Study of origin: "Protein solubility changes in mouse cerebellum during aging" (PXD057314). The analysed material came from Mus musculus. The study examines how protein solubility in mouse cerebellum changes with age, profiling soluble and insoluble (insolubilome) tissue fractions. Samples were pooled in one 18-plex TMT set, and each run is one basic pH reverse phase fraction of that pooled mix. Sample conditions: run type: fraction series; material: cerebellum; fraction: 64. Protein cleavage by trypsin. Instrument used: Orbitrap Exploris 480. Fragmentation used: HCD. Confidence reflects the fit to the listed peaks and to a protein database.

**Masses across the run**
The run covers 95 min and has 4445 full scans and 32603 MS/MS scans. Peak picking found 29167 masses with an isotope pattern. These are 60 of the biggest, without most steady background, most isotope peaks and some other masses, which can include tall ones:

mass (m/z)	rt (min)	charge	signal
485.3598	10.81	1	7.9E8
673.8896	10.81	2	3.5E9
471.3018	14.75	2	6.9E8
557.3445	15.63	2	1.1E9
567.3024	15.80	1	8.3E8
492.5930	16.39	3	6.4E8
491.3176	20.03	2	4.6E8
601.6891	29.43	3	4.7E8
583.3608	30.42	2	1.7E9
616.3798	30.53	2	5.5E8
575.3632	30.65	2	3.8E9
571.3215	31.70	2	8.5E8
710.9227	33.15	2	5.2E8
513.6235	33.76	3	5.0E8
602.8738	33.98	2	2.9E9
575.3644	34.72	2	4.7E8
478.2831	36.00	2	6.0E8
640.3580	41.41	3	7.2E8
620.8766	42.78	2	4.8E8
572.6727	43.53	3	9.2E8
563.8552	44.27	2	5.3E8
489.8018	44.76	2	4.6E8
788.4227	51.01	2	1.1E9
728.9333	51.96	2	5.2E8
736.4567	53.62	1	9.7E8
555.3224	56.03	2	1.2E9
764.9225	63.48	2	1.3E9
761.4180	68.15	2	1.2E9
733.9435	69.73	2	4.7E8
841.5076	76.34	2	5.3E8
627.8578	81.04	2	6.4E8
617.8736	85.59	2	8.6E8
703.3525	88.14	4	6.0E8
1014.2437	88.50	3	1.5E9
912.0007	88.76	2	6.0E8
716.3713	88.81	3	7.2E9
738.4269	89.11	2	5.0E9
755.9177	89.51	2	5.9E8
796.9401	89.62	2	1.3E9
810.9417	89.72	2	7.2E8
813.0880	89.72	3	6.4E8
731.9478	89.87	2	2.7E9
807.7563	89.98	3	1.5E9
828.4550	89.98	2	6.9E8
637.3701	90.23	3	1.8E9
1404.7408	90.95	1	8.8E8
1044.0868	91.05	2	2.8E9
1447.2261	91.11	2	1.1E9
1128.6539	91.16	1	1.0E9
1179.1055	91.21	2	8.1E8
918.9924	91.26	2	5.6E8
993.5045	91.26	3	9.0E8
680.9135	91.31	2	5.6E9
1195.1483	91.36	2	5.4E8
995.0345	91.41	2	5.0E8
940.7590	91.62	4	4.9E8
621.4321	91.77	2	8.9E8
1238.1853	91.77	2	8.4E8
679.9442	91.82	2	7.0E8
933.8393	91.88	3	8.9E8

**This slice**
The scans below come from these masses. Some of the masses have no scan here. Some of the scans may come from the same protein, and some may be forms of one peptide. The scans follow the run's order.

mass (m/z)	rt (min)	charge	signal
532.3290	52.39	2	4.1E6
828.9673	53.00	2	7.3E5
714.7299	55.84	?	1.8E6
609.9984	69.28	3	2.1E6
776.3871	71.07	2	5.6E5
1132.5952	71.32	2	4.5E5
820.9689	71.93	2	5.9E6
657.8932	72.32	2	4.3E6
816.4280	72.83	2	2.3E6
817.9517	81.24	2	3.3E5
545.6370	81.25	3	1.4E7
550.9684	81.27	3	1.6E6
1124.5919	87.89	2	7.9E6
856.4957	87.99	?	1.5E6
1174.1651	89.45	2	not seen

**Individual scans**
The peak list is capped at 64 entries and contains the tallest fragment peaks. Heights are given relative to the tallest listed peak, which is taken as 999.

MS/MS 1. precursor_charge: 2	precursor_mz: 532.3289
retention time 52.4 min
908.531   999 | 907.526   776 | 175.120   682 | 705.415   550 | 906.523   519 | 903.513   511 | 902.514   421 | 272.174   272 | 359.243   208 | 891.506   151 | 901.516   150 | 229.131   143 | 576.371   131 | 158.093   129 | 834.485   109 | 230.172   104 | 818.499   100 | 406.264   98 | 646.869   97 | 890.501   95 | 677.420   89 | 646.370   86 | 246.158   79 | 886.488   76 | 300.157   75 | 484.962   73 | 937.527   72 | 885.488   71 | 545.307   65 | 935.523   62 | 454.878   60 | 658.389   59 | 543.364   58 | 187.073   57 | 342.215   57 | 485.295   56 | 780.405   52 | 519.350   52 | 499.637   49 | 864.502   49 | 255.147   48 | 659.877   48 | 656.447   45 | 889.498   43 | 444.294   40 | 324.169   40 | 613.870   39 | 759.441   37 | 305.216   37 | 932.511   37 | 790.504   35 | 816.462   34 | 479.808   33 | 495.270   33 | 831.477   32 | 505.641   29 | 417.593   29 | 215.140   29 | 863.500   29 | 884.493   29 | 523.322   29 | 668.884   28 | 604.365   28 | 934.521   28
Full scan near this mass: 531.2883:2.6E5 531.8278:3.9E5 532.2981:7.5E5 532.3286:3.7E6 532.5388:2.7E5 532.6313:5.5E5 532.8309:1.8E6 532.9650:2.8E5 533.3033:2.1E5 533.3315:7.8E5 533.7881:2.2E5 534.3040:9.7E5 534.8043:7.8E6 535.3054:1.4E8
ID: (tmtpro)-TLGEIAR, almost certain
Matched peaks: y1-NH3+ at 158.093, y1+ at 175.120, y2-NH3+ at 229.131, y2+ at 246.158, LGE internal at 300.157, cleaved tag at 305.216, y3-NH3+ at 342.215, y3+ at 359.243, b1+ at 406.264, b2+ at 519.350, p-H2O++ at 523.322, y5+ at 545.307, b3+ at 576.371, y6+ at 658.389, a4+ at 677.420, b4+ at 705.415, a5+ at 790.504, b5+ at 818.499

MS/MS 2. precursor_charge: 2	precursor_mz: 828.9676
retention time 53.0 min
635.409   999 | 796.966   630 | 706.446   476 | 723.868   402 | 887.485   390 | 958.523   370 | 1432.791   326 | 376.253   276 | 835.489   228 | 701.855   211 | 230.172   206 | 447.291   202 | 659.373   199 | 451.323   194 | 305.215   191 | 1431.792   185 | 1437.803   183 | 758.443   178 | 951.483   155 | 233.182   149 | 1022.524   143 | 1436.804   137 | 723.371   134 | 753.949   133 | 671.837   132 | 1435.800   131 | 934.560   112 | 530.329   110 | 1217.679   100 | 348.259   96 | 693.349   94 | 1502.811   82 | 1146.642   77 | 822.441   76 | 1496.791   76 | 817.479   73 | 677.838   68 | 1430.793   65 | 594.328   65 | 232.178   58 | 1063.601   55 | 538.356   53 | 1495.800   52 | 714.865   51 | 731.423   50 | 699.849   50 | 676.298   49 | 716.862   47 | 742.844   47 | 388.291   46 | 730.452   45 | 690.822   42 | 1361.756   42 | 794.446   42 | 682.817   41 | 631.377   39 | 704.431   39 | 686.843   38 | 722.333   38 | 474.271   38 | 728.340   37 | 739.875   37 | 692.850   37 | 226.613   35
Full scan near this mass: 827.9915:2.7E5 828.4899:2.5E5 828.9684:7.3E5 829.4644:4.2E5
ID: (tmtpro)-AAM(ox)EVEAPSK(tmtpro), almost certain
Matched peaks: cleaved tag at 305.215, a1+ at 348.259, b1+ at 376.253, b2+ at 447.291, y1+ at 451.323, b3-CH4SO+ at 530.329, y2+ at 538.356, b3+ at 594.328, y3+ at 635.409, b4-CH4SO+ at 659.373, y4+ at 706.446, b4+ at 723.371, b5-CH4SO+ at 758.443, a5+ at 794.446, p-CH4SO++ at 796.966, y5-H2O+ at 817.479, b5+ at 822.441, y5+ at 835.489, b6-CH4SO+ at 887.485, y6+ at 934.560, b6+ at 951.483, b7-CH4SO+ at 958.523, b7+ at 1022.524, y7+ at 1063.601, y8-CH4SO+ at 1146.642, y9-CH4SO+ at 1217.679

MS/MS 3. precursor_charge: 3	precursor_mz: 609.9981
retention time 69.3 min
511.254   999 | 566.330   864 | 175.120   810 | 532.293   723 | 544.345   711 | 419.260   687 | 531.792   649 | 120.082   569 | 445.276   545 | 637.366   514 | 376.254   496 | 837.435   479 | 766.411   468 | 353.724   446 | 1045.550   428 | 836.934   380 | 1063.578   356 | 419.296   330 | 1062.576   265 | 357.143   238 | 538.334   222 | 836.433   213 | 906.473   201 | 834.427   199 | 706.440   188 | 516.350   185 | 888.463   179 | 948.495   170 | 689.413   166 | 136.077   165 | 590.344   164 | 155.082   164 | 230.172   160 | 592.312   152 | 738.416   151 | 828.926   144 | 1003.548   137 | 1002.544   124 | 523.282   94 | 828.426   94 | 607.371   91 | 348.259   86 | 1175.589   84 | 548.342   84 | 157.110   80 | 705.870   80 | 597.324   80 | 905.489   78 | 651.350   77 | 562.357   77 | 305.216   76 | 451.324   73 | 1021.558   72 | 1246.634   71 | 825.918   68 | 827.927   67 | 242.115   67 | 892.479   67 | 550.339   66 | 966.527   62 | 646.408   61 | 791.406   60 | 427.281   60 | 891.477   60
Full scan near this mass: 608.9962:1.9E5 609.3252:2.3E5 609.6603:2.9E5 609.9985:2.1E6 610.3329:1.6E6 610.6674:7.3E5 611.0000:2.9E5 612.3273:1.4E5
ID: (tmtpro)-NFAEPGSDVYLRR, almost certain
Matched peaks: immonium F at 120.082, immonium Y at 136.077, PG internal at 155.082, y1-H2O+ at 157.110, y1+ at 175.120, PGS internal at 242.115, cleaved tag at 305.216, y5++ at 353.724, PGSD internal at 357.143, b1+ at 419.260, y3-NH3+ at 427.281, y9-NH3++ at 523.282, y9++ at 531.792, y9++ isotope at 532.293, a2+ at 538.334, b2+ at 566.330, y4-NH3+ at 590.344, y4+ at 607.371, b3+ at 637.366, y5-NH3+ at 689.413, y5+ at 706.440, a4+ at 738.416, b4+ at 766.411, y7-NH3+ at 891.477, y7-NH3+ isotope at 892.479, y8-NH3+ at 948.495, y9-NH3+ at 1045.550, y9+ at 1062.576

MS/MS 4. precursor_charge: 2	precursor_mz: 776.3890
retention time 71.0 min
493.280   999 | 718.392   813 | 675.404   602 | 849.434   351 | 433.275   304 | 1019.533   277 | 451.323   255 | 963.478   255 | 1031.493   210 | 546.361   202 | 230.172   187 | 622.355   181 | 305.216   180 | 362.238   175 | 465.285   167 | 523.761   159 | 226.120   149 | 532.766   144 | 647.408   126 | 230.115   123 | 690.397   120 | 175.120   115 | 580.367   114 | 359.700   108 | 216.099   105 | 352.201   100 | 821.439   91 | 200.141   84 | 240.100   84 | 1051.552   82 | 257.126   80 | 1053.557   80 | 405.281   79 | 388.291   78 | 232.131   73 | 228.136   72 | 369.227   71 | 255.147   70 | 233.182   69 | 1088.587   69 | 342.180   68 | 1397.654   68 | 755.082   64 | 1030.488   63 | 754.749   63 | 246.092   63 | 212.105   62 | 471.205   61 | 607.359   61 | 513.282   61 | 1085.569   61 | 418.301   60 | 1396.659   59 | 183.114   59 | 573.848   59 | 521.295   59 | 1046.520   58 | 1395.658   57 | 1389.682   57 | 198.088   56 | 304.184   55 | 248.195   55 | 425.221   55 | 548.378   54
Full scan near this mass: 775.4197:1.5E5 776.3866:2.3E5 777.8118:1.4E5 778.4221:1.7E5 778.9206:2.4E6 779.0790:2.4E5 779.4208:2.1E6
ID: (tmtpro)-GMPQMNTQQVN, almost certain
Matched peaks: y2+ at 232.131, cleaved tag at 305.216, y3-H2O+ at 342.180, b1+ at 362.238, a2+ at 465.285, PQMN internal at 471.205, b2+ at 493.280, a4+ at 690.397, b4+ at 718.392, a5+ at 821.439, b5+ at 849.434, b6+ at 963.478, b7-H2O+ at 1046.520

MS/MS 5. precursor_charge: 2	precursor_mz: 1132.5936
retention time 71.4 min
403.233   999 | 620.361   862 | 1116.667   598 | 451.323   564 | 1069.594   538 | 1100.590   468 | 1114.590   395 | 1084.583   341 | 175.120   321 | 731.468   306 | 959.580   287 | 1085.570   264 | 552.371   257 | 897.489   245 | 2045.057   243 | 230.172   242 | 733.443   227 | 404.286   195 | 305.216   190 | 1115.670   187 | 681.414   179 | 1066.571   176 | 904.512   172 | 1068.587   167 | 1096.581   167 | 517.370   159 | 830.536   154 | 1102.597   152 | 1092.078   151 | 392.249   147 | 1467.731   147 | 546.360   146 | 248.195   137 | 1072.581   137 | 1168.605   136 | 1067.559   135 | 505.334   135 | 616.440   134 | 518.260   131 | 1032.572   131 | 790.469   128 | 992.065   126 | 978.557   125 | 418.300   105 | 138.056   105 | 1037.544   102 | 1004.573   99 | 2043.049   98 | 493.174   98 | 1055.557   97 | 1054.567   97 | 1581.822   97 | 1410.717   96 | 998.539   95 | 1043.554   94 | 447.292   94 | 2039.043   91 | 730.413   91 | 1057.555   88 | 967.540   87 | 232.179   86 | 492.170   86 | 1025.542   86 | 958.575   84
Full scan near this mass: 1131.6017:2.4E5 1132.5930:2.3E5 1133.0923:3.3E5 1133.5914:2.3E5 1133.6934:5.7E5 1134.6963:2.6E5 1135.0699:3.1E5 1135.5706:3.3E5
ID: (tmtpro)-SLDIGNQM(ox)STSEETK(tmtpro), almost certain
Matched peaks: cleaved tag at 305.216, b1+ at 392.249, y1+ at 451.323, b2+ at 505.334, y2+ at 552.371, b3+ at 620.361, y3+ at 681.414, b4+ at 733.443, b5+ at 790.469, y5+ at 897.489, b6+ at 904.512, y6+ at 998.539, a7+ at 1004.573, b7+ at 1032.572, y7-H2O+ at 1067.559, y7+ at 1085.570, p-CH4SO++ at 1100.590, y8-CH4SO+ at 1168.605, y10-CH4SO+ at 1410.717, y11-CH4SO+ at 1467.731

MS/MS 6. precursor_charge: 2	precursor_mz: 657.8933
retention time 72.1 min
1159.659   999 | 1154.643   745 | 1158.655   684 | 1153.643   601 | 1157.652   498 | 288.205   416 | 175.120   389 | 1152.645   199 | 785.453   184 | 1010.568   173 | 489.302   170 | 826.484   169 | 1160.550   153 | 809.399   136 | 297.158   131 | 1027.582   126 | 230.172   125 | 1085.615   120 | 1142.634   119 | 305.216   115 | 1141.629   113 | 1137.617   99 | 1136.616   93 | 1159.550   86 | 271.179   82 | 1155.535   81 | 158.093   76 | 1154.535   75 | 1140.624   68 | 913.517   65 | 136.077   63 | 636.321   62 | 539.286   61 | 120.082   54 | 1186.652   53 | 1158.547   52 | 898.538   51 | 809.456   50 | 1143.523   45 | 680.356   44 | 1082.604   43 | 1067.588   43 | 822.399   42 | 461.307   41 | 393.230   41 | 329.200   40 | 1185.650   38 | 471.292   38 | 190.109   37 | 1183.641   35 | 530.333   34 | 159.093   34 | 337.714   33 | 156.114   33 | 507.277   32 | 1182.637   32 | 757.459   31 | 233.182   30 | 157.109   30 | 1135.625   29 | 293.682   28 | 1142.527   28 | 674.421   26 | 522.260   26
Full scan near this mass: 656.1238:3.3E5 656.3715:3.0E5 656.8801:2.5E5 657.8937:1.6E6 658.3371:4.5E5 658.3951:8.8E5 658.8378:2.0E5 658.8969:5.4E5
ID: (tmtpro)-PSPAQLELR, highly likely
Matched peaks: y1-H2O+ at 157.109, y1-NH3+ at 158.093, y1+ at 175.120, y2-NH3+ at 271.179, y2+ at 288.205, PAQ internal at 297.158, cleaved tag at 305.216, a2+ at 461.307, b2-H2O+ at 471.292, b2+ at 489.302, y4+ at 530.333, PAQLE internal at 539.286, a5+ at 757.459, b5+ at 785.453, y7-NH3+ at 809.456, y7+ at 826.484, b6+ at 898.538, y8+ at 913.517, b7+ at 1027.582

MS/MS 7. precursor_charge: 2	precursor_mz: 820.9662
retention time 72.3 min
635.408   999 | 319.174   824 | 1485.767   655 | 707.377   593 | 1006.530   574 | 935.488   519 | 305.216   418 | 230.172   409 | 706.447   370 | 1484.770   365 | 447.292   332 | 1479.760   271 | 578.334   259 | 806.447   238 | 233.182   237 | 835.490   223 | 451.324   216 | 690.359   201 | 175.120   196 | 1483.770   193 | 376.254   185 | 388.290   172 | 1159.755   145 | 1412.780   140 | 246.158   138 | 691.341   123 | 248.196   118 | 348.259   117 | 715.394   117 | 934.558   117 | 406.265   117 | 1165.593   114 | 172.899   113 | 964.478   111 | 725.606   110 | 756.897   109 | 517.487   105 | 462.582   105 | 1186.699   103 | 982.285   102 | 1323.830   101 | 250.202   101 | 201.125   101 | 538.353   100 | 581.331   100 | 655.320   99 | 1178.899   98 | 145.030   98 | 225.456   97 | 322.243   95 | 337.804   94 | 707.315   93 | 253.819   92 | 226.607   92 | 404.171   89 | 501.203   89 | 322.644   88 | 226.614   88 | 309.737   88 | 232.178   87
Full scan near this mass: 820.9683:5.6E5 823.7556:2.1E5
Against scan 2, this peptide measures about 16.00 Da lighter. Shared peaks include scan 2's b1+, b2+, y1+, y2+, y3+, y4+, y5+ and y6+. Moved by the same mass: that scan's b3+ to 578.334, b4+ to 707.377, b5+ to 806.447, b6+ to 935.488, b7+ to 1006.530.
ID: (tmtpro)-AAMEVEAPSK(tmtpro), almost certain
Matched peaks: cleaved tag at 305.216, a1+ at 348.259, b1+ at 376.254, b2+ at 447.292, y1+ at 451.324, y2+ at 538.353, b3+ at 578.334, y3+ at 635.408, y4+ at 706.447, b4+ at 707.377, b5+ at 806.447, y5+ at 835.490, y6+ at 934.558, b6+ at 935.488, b7+ at 1006.530

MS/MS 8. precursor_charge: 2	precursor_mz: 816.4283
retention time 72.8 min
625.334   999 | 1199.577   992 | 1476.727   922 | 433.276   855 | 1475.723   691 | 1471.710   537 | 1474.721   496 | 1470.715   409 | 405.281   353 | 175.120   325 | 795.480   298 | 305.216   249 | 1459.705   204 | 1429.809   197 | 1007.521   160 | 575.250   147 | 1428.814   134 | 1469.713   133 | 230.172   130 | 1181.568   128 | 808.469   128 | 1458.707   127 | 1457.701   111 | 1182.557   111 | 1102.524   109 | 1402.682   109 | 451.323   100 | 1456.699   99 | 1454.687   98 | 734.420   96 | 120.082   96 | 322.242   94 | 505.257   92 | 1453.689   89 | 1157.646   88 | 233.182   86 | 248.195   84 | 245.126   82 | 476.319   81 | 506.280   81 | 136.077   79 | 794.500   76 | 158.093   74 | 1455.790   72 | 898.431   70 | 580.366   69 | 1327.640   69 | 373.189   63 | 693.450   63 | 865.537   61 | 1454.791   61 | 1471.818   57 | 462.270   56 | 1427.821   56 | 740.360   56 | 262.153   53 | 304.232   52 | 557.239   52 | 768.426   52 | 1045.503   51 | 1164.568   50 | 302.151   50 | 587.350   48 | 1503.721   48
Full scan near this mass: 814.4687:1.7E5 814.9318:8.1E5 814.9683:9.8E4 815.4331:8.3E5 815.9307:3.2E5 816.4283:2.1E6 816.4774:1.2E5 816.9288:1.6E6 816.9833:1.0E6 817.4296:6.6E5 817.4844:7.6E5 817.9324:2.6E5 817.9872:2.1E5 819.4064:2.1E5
ID: (tmtpro)-QPGFASDYSISR, almost certain
Matched peaks: immonium F at 120.082, immonium Y at 136.077, y1-NH3+ at 158.093, y1+ at 175.120, y2-NH3+ at 245.126, y2+ at 262.153, PGF internal at 302.151, cleaved tag at 305.216, PGFA internal at 373.189, a1+ at 405.281, b1+ at 433.276, y4+ at 462.270, PGFASD internal at 575.250, b3+ at 587.350, y5+ at 625.334, b4+ at 734.420, y6+ at 740.360, y8+ at 898.431, b7+ at 1007.521, y9+ at 1045.503, y10+ at 1102.524, y11-H2O+ at 1181.568, y11-NH3+ at 1182.557, y11+ at 1199.577

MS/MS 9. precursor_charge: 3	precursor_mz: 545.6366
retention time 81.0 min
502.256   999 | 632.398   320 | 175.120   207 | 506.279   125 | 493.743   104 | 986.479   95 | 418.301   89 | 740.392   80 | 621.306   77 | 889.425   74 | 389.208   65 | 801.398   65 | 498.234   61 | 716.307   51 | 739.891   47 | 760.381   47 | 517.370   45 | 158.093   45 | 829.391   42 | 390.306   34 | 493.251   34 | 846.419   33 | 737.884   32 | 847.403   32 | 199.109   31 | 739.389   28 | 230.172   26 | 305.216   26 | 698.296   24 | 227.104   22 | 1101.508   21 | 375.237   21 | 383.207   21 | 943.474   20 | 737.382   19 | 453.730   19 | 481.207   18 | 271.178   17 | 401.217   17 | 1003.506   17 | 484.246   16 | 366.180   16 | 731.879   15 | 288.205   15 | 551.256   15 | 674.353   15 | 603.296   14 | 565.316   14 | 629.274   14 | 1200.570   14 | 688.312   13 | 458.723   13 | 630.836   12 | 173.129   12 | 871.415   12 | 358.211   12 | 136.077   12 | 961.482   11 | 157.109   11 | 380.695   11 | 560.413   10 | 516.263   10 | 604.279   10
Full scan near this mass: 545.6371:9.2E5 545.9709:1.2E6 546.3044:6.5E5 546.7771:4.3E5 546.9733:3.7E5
ID: (tmtpro)-LVDPERDMSLR, almost certain
Matched peaks: y1-H2O+ at 157.109, y1-NH3+ at 158.093, y1+ at 175.120, PE-CO internal at 199.109, PE internal at 227.104, y2-NH3+ at 271.178, y2+ at 288.205, cleaved tag at 305.216, y3-NH3+ at 358.211, y3+ at 375.237, y6-NH3++ at 380.695, PER internal at 383.207, y6++ at 389.208, a1+ at 390.306, b1+ at 418.301, y7++ at 453.730, y8-H2O++ at 493.251, y8-NH3++ at 493.743, DPER internal at 498.234, y8++ at 502.256, y4+ at 506.279, b2+ at 517.370, y9-NH3++ at 551.256, b7++ at 565.316, y5-H2O+ at 603.296, y5-NH3+ at 604.279, y5+ at 621.306, PERDM internal at 629.274, b8++ at 630.836, b3+ at 632.398, b9++ at 674.353, PERDMS internal at 716.307, y6-NH3+ at 760.381, y7-NH3+ at 889.425, y8-NH3+ at 986.479, y8+ at 1003.506, y9-NH3+ at 1101.508, y10-NH3+ at 1200.570

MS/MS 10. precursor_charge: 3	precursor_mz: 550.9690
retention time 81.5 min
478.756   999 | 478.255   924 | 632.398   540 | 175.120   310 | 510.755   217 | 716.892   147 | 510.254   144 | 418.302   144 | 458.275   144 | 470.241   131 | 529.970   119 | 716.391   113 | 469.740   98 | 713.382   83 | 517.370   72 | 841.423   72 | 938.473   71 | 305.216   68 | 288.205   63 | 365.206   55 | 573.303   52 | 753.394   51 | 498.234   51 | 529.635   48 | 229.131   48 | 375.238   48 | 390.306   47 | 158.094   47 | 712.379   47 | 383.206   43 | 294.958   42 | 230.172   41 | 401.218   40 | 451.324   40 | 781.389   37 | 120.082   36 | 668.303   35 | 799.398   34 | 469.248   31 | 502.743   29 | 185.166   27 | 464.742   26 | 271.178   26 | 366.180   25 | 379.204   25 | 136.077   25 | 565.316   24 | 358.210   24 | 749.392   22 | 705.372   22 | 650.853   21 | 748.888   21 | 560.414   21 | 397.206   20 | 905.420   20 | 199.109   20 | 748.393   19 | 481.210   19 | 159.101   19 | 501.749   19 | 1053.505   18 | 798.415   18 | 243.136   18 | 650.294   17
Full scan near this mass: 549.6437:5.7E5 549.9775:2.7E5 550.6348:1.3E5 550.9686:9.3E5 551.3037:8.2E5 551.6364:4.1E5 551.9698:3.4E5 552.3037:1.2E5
Against scan 9, this peptide measures about 16.00 Da heavier. The peaks in common include that scan's b1+, b2+, b3+, b7++, y1+, y2+ and y3+. Moved by the same mass, divided by the ion's charge: scan 9's y6++ to 397.206, y8++ to 510.254.
ID: (tmtpro)-LVDPERDM(ox)SLR, almost certain
Matched peaks: y1-NH3+ at 158.094, y1+ at 175.120, y2-NH3+ at 271.178, y2+ at 288.205, cleaved tag at 305.216, y3-NH3+ at 358.210, y6-CH4SO++ at 365.206, y3+ at 375.238, PER internal at 383.206, a1+ at 390.306, y6++ at 397.206, b1+ at 418.302, y4-CH4SO+ at 458.275, y8-CH4SO++ at 478.255, y8-CH4SO++ isotope at 478.756, DPER internal at 498.234, y8++ at 510.254, b2+ at 517.370, p-CH4SO+++ at 529.635, b7++ at 565.316, y5-CH4SO+ at 573.303, b3+ at 632.398, y7-NH3+ at 905.420

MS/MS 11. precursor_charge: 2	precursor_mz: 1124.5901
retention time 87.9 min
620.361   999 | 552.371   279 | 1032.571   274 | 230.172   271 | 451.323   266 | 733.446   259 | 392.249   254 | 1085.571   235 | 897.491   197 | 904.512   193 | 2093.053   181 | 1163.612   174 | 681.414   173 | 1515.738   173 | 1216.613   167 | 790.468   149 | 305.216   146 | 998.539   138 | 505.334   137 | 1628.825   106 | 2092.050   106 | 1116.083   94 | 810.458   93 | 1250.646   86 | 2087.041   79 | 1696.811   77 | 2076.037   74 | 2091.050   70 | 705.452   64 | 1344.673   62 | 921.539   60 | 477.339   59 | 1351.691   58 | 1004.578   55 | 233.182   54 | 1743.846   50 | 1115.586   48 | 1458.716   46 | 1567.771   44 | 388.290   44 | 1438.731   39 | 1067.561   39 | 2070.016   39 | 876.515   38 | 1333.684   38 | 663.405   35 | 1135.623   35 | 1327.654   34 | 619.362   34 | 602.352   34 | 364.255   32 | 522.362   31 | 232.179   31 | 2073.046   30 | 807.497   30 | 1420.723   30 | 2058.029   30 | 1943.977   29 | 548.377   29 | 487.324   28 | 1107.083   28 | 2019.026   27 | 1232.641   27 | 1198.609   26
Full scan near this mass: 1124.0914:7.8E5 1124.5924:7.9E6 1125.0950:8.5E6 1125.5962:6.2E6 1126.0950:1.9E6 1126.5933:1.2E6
Against scan 5, this peptide measures about 16.01 Da lighter. Shared peaks include scan 5's b6+, b7+, y1+, y2+, y3+, y5+, y6+ and y7+.
ID: (tmtpro)-SLDIGNQMSTSEETK(tmtpro), almost certain
Matched peaks: cleaved tag at 305.216, a1+ at 364.255, b1+ at 392.249, y1+ at 451.323, a2+ at 477.339, b2-H2O+ at 487.324, b2+ at 505.334, y2+ at 552.371, b3-H2O+ at 602.352, b3+ at 620.361, y3-H2O+ at 663.405, y3+ at 681.414, a4+ at 705.452, b4+ at 733.446, b5+ at 790.468, y4+ at 810.458, a6+ at 876.515, y5+ at 897.491, b6+ at 904.512, y6+ at 998.539, a7+ at 1004.578, b7+ at 1032.571, y7-H2O+ at 1067.561, y7+ at 1085.571, p-H2O++ at 1115.586, p-NH3++ at 1116.083, a8+ at 1135.623, b8+ at 1163.612, y8-H2O+ at 1198.609, y8+ at 1216.613, b9-H2O+ at 1232.641, b9+ at 1250.646, y9-NH3+ at 1327.654, b10-H2O+ at 1333.684, y9+ at 1344.673, b10+ at 1351.691, b11-H2O+ at 1420.723, b11+ at 1438.731, y10+ at 1458.716, y11+ at 1515.738, b12+ at 1567.771, y12+ at 1628.825, b13+ at 1696.811, y13+ at 1743.846

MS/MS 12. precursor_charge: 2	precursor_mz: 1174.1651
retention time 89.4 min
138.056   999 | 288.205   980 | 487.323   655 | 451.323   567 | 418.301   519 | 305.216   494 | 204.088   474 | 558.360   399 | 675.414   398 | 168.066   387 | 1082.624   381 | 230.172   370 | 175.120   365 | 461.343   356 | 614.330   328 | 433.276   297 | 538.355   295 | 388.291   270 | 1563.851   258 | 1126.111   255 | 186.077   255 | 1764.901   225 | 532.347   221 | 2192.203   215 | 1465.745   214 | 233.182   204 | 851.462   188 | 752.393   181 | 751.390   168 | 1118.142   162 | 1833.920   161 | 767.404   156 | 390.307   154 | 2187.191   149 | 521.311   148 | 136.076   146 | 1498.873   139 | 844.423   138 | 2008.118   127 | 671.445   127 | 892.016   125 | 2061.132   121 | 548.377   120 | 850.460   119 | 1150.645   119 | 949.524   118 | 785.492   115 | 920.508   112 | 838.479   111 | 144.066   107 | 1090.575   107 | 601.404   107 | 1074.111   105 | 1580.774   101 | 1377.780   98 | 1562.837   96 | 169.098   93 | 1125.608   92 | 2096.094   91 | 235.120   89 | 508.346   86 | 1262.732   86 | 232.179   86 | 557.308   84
ID: (ac)-AAPAK(tmtpro)GENLSLVVHGPGDIR, highly likely
Matched peaks: y1+ at 175.120, y2+ at 288.205, cleaved tag at 305.216, y5+ at 557.308, y6+ at 614.330, y7+ at 751.390, b5+ at 785.492, y8+ at 850.460, y9+ at 949.524, y12+ at 1262.732, y15+ at 1562.837

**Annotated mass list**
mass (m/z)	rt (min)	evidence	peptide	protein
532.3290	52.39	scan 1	(tmtpro)-TLGEIAR	Scaper
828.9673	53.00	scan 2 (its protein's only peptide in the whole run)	(tmtpro)-AAM(ox)EVEAPSK(tmtpro)	Uncharacterized protein C11orf98 homolog (Q9D937) (rests on one peptide)
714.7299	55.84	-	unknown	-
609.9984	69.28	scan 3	(tmtpro)-NFAEPGSDVYLRR	Agl
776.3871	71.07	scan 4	(tmtpro)-GMPQMNTQQVN	Caprin1
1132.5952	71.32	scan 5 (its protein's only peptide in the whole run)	(tmtpro)-SLDIGNQM(ox)STSEETK(tmtpro)	Scyl2 (rests on one peptide)
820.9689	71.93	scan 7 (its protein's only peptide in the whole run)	(tmtpro)-AAMEVEAPSK(tmtpro)	Uncharacterized protein C11orf98 homolog (Q9D937) (rests on one peptide)
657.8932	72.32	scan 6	(tmtpro)-PSPAQLELR	-
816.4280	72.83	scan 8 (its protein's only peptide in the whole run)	(tmtpro)-QPGFASDYSISR	Tdrd7 (rests on one peptide)
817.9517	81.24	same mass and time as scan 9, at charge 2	(tmtpro)-LVDPERDMSLR	Caprin1
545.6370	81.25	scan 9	(tmtpro)-LVDPERDMSLR	Caprin1
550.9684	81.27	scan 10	(tmtpro)-LVDPERDM(ox)SLR	Caprin1
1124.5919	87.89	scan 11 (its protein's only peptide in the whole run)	(tmtpro)-SLDIGNQMSTSEETK(tmtpro)	Scyl2 (rests on one peptide)
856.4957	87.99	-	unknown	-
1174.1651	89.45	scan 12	(ac)-AAPAK(tmtpro)GENLSLVVHGPGDIR	Sord

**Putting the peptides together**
- Scans 4, 9 and 10: 2 peptides of Caprin-1 (Caprin1, Q60865). These scans cover residues 190-200 and 697-707 of its 707 residues.